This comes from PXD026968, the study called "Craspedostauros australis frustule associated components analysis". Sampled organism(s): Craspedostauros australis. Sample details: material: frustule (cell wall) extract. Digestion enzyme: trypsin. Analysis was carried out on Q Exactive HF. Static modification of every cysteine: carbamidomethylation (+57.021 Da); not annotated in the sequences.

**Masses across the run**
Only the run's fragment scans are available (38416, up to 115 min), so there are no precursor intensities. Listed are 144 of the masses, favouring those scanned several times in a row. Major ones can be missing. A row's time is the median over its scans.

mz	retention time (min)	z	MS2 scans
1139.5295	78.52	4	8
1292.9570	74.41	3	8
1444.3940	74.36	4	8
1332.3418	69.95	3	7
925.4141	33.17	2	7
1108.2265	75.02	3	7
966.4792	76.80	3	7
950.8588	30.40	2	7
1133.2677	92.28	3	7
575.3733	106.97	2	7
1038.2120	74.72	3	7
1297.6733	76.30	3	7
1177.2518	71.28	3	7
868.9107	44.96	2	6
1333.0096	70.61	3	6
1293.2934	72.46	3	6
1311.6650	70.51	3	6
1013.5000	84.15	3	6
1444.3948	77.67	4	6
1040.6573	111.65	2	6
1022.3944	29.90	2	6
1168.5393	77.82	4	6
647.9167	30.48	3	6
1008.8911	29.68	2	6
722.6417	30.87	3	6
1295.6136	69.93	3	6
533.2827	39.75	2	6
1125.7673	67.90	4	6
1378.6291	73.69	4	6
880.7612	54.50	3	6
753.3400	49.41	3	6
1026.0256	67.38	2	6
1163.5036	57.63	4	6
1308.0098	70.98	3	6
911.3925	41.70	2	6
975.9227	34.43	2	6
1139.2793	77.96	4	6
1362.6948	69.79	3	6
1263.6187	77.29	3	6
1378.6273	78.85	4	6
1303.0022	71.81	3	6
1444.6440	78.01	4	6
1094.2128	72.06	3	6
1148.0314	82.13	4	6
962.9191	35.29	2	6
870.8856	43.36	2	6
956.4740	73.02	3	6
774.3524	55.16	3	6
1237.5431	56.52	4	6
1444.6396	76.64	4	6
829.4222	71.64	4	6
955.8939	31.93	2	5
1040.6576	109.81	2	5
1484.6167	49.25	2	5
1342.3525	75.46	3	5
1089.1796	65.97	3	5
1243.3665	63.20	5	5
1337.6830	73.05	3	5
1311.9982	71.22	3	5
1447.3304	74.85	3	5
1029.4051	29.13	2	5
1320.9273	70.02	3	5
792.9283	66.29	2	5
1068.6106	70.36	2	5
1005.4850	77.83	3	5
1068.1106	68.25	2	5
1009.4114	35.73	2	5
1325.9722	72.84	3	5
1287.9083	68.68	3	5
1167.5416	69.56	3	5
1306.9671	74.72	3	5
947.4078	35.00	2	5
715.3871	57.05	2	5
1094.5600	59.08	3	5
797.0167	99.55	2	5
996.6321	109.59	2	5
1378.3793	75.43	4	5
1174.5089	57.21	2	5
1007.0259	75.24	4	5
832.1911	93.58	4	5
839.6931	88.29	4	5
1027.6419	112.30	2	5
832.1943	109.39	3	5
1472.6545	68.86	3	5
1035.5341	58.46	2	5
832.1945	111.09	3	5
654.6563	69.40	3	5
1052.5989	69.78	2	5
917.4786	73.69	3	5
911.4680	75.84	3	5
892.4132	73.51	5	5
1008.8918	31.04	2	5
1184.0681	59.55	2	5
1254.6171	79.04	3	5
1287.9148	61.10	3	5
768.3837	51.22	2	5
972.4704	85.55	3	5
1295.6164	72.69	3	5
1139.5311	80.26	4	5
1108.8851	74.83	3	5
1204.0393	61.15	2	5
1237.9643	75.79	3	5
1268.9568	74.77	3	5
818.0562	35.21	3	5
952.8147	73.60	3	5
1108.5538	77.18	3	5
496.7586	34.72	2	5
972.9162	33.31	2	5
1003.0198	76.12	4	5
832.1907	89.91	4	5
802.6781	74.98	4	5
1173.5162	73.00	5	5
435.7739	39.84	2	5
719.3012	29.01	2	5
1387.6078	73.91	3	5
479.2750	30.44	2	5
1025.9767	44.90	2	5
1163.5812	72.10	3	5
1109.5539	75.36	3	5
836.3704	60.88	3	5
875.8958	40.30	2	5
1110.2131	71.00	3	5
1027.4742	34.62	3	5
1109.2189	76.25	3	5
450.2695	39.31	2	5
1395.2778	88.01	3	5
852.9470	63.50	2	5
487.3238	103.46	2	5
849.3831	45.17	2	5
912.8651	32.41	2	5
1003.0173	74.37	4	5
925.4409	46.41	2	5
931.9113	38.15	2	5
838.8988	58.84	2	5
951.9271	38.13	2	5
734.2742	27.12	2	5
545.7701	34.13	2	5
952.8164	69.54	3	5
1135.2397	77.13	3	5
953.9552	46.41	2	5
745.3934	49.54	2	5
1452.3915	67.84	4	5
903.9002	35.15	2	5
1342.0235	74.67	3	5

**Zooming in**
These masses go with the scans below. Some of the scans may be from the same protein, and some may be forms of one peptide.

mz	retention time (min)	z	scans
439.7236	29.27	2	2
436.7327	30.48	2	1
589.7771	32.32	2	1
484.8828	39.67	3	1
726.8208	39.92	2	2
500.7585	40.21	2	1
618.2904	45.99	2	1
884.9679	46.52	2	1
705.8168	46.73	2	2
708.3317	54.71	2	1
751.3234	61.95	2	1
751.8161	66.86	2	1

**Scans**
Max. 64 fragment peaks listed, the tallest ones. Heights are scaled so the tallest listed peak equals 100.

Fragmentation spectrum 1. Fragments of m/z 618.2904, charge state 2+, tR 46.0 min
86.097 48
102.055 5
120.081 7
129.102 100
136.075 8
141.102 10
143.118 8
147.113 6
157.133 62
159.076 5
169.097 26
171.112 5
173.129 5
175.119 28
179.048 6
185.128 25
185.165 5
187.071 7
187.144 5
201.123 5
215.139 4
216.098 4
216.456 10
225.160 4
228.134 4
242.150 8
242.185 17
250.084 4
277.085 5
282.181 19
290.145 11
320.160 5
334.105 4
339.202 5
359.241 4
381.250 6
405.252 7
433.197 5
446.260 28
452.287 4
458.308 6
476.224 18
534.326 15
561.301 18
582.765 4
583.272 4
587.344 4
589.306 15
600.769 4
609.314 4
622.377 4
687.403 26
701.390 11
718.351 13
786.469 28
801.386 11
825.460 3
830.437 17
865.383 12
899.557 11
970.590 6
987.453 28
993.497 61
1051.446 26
Fragment assignments:
175.119  y1 +R
290.145  y2 +D
476.224  y3 +W
589.306  y4 +L
718.351  y5 +E
865.383  y6 +M[Oxidation]
433.197  y6++
1051.446  y8 +GE
582.765  y9++ +L
185.128  b2 +AL
242.150  b3 +G
801.386  y6-CH4SO
987.453  y8-CH4SO
583.272  b6-CH4SO
157.133  a2
334.105  internal GEM[Oxidation]
86.097  immonium L/I
102.055  immonium E
Plausible peptides:
* ALGEM[Oxidation]ELWDR, probability 0.99

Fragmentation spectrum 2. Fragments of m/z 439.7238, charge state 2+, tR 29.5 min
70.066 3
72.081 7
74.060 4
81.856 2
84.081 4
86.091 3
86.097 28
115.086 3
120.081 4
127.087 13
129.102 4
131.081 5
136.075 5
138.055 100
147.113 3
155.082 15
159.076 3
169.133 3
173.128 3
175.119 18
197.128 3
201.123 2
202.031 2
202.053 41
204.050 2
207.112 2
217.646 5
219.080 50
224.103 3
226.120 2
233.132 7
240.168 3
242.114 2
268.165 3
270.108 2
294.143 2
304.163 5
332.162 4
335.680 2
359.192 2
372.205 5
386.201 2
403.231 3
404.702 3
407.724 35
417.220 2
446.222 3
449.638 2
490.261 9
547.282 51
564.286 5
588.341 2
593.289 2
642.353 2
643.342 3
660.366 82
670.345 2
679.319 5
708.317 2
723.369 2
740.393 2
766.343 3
Fragment assignments:
175.119  y1 +R
304.163  y2 +E
403.231  y3 +V
490.261  y4 +S
547.282  y5 +G
660.366  y6 +L
219.080  b2 +AM[Oxidation]
332.162  b3 +L
386.201  y3-NH3
642.353  y6-H2O
643.342  y6-NH3
155.082  b2-CH4SO
268.165  b3-CH4SO
407.724  p-CH4SO++
72.081  immonium V
86.097  immonium L/I
Plausible peptides:
* AM[Oxidation]LGSVER, probability 0.98

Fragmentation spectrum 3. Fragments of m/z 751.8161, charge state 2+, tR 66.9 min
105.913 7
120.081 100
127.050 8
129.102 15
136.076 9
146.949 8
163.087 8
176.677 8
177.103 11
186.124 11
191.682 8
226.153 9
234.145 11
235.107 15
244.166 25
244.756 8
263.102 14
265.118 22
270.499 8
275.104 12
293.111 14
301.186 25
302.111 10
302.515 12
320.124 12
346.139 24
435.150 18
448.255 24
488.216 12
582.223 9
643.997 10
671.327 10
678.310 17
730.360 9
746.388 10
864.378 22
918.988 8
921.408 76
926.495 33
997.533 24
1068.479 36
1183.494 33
Fragment assignments:
244.166  y2 +PK
301.186  y3 +G
448.255  y4 +F
678.310  y6 +DD
921.408  y8 +GW
1068.479  y9 +F
1183.494  y10 +D
320.124  b3 +N[Deamidated]GF
435.150  b4 +D
582.223  b5 +F
129.102  y1-H2O
226.153  y2-H2O
302.111  b3-H2O
235.107  internal FD-CO
263.102  internal FD
120.081  immonium F
Plausible peptides:
* N[Deamidated]GFDFGWDDFGPK, probability 0.95

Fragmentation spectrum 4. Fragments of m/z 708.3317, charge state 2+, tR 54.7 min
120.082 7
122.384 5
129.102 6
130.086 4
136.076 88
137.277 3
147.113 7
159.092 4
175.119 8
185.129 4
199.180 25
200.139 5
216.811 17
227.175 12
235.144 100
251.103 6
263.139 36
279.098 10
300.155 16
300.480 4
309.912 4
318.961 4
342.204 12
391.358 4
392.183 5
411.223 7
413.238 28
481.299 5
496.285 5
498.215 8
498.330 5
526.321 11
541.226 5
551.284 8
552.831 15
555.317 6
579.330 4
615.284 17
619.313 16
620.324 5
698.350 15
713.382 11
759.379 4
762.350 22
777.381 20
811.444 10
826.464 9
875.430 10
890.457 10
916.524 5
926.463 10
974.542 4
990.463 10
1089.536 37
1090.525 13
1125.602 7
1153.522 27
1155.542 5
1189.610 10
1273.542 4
Fragment assignments:
147.113  y1 +K
411.223  y3 +TY
615.284  y5 +GM[Oxidation]
762.350  y6 +F
875.430  y7 +I
990.463  y8 +D
1153.522  y9 +Y
263.139  b2 +YV
541.226  b4 +YD
129.102  y1-H2O
130.086  y1-NH3
551.284  y5-CH4SO
698.350  y6-CH4SO
926.463  y8-CH4SO
235.144  a2
251.103  internal YD-CO
279.098  internal YD
392.183  internal YDI
120.082  immonium F
136.076  immonium Y
Plausible peptides:
* YVYDIFGM[Oxidation]TYK, probability 0.99

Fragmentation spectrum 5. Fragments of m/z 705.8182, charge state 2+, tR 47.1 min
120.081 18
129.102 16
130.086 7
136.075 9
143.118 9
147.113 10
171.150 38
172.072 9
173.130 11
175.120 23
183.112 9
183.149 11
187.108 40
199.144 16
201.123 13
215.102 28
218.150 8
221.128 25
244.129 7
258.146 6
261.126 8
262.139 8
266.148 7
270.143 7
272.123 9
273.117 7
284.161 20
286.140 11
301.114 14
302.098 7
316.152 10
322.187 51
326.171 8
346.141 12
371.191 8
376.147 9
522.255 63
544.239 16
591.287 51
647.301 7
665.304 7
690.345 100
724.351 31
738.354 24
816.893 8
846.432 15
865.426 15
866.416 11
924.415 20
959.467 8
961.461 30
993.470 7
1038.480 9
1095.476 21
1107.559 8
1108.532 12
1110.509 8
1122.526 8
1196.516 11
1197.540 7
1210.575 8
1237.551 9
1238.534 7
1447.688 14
Fragment assignments:
175.120  y1 +R
322.187  y2 +F
591.287  y5 +PGD
738.354  y6 +F
924.415  y8 +GE
1038.480  y9 +N
1095.476  y10 +G
1196.516  y11 +T
215.102  b2 +DV
316.152  b3 +T
544.239  b6 +GNG
187.108  a2
258.146  internal VTG
273.117  internal TGN
301.114  internal NGE
120.081  immonium F
Plausible peptides:
* DVTGNGEFPGDFR, probability 0.99

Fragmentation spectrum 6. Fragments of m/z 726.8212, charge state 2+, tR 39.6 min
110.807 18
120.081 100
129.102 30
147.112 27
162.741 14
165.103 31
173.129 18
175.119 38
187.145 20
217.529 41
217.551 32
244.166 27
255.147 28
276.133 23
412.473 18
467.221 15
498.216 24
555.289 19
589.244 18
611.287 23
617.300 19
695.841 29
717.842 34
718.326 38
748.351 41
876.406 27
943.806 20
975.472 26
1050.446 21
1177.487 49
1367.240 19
Fragment assignments:
175.119  y1 +R
498.216  y3 +YC
611.287  y4 +I
748.351  y5 +H
1177.487  y9
276.133  b2 +FQ
120.081  immonium F
Plausible peptides:
* FQQDDAHIYCR, probability 0.98

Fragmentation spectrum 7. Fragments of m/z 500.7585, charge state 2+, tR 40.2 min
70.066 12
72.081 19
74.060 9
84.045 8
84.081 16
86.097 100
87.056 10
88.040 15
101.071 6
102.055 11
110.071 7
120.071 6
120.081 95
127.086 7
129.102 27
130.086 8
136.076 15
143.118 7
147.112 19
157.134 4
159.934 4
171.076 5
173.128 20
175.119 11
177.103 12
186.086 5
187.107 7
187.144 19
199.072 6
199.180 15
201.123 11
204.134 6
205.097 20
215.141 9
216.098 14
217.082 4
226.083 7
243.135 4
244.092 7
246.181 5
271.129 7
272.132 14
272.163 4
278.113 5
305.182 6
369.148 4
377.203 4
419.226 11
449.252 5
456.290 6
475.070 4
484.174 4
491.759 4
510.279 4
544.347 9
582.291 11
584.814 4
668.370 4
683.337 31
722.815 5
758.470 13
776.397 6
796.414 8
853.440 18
Fragment assignments:
147.112  y1 +K
204.134  y2 +G
305.182  y3 +T
683.337  y6 +TYN
796.414  y7 +L
853.440  y8 +G
205.097  b2 +FG
419.226  b4 +LT
582.291  b5 +Y
129.102  y1-H2O
130.086  y1-NH3
187.107  y2-NH3
177.103  a2
187.144  internal LT-CO
215.141  internal LT
216.098  internal NT
278.113  internal YN
74.060  immonium T
84.081  immonium K-NH3
86.097  immonium L/I
87.056  immonium N
120.081  immonium F
136.076  immonium Y
Plausible peptides:
* FGLTYNTGK, probability 0.99

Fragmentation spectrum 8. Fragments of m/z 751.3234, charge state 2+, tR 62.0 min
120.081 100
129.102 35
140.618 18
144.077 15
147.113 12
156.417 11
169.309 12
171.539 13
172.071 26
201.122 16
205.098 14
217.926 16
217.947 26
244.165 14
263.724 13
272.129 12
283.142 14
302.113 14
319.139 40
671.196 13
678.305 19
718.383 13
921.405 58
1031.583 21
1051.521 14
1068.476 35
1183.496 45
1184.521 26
Relative to scan 3, the neutral mass is about 0.99 Da lighter. The peaks in common include that scan's y2, y6, y8, y9 and y10. Moved by the same mass: that scan's b3 to 319.139.
Fragment assignments:
147.113  y1 +K
244.165  y2 +P
678.305  y6
921.405  y8 +GW
1068.476  y9 +F
1183.496  y10 +D
172.071  b2 +NG
319.139  b3 +F
129.102  y1-H2O
302.113  b3-NH3
144.077  a2
205.098  internal GF
120.081  immonium F
Plausible peptides:
* NGFDFGWDDFGPK, probability 0.99

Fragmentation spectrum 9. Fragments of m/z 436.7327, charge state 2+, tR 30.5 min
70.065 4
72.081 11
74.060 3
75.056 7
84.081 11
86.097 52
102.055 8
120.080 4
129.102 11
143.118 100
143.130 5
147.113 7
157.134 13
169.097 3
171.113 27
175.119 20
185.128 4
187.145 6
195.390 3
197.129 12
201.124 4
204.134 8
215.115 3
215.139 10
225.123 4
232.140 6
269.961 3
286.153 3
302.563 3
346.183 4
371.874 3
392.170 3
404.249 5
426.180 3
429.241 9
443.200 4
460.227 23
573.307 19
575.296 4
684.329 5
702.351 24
Fragment assignments:
175.119  y1 +R
232.140  y2 +G
346.183  y3 +N
460.227  y4 +N
573.307  y5 +L
702.351  y6 +E
171.113  b2 +GI
215.115  y2-NH3
443.200  y4-NH3
143.118  a2
86.097  immonium L/I
102.055  immonium E
Plausible peptides:
* GIELNNGR, probability 0.99

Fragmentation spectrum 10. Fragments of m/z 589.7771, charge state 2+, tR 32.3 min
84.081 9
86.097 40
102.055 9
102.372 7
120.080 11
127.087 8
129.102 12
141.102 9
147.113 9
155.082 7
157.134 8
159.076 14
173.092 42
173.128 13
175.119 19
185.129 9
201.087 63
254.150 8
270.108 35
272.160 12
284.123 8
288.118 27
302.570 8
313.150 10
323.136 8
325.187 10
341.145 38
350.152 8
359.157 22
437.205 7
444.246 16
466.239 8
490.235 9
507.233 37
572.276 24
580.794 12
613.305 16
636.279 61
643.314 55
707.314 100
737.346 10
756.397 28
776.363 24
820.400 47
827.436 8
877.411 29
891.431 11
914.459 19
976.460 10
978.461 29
Fragment assignments:
175.119  y1 +R
507.233  y4 +AM[Oxidation]N
636.279  y5 +E
707.314  y6 +A
820.400  y7 +L
891.431  y8 +A
978.461  y9 +S
201.087  b2 +AE
288.118  b3 +S
359.157  b4 +A
572.276  y5-CH4SO
643.314  y6-CH4SO
756.397  y7-CH4SO
827.436  y8-CH4SO
270.108  b3-H2O
341.145  b4-H2O
173.092  a2
157.134  internal AL-CO
159.076  internal SA
185.129  internal AL
254.150  internal SAL-H2O
272.160  internal SAL
86.097  immonium L/I
102.055  immonium E
Plausible peptides:
* AESALAEAM[Oxidation]NR, probability 0.99

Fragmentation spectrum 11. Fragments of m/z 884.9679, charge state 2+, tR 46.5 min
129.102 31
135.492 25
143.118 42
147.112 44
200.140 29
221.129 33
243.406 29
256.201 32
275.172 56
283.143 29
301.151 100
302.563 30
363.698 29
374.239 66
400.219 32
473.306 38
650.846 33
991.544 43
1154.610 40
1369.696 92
Fragment assignments:
147.112  y1 +K
275.172  y3 +GA
374.239  y4 +V
473.306  y5 +V
991.544  y9
1154.610  y10 +Y
1369.696  y12 +SQ
301.151  b3 +TAQ
400.219  b4 +V
129.102  y1-H2O
200.140  y2-H2O
283.143  b3-H2O
Plausible peptides:
* TAQVSQYNYQLVVGAK, probability 0.99

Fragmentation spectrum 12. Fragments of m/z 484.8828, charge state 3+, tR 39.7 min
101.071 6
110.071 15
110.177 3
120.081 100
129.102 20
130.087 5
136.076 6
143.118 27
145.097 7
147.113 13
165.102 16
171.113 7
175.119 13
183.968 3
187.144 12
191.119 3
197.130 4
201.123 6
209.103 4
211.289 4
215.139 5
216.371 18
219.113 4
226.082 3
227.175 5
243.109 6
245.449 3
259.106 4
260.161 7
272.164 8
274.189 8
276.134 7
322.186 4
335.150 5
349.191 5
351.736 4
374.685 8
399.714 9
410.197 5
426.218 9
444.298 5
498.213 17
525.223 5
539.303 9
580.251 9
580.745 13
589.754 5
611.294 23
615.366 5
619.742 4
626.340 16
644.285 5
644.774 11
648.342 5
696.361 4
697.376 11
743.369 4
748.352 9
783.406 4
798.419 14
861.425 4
The same neutral mass as scan 6, in a different charge state and at about the same time. Recurring here: scan 6's b2, y1, y3, y4 and y5.
Fragment assignments:
175.119  y1 +R
335.150  y2 +C
498.213  y3 +Y
611.294  y4 +I
748.352  y5 +H
374.685  y5++
410.197  y6++ +A
525.223  y8++ +DD
276.134  b2 +FQ
580.251  y9-H2O++
580.745  y9-NH3++
644.285  y10-H2O++
644.774  y10-NH3++
259.106  b2-NH3
209.103  internal AH
322.186  internal AHI
101.071  immonium Q
110.071  immonium H
120.081  immonium F
136.076  immonium Y
Plausible peptides:
* FQQDDAHIYCR, probability 0.99

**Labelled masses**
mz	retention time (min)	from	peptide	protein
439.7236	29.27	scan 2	AM[Oxidation]LGSVER	threonine--tRNA ligase (A0A7R9X172)
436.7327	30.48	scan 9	GIELNNGR	Plastid light harvesting protein (A0A7R9ZSV2)
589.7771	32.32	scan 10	AESALAEAM[Oxidation]NR	threonine--tRNA ligase (A0A7R9X172)
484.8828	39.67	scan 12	FQQDDAHIYCR	threonine--tRNA ligase (A0A7R9X172)
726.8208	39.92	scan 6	FQQDDAHIYCR	threonine--tRNA ligase (A0A7R9X172)
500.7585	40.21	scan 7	FGLTYNTGK	threonine--tRNA ligase (A0A7R9X172)
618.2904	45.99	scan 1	ALGEM[Oxidation]ELWDR	threonine--tRNA ligase (A0A7R9X172)
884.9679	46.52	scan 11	TAQVSQYNYQLVVGAK	threonine--tRNA ligase (A0A7R9X172)
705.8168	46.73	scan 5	DVTGNGEFPGDFR	Plastid light harvesting protein (A0A7R9ZSV2)
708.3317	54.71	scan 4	YVYDIFGM[Oxidation]TYK	threonine--tRNA ligase (A0A7R9X172)
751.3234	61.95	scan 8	NGFDFGWDDFGPK	Plastid light harvesting protein (A0A7R9ZSV2)
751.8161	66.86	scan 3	N[Deamidated]GFDFGWDDFGPK	Plastid light harvesting protein (A0A7R9ZSV2)

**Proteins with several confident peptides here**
- Scans 1, 2, 4, 6, 7, 10, 11 and 12: 7 peptides of threonine--tRNA ligase (CAUS1442_LOCUS12393, A0A7R9X172). These scans cover residues 41-51, 68-78, 88-108, 156-164, 181-188 and 252-267 of its 304 residues.
- Scans 3, 5, 8 and 9: 3 peptides of Plastid light harvesting protein (CAUS1442_LOCUS14572, A0A7R9ZSV2). These scans cover residues 137-162 and 169-176 of its 203 residues.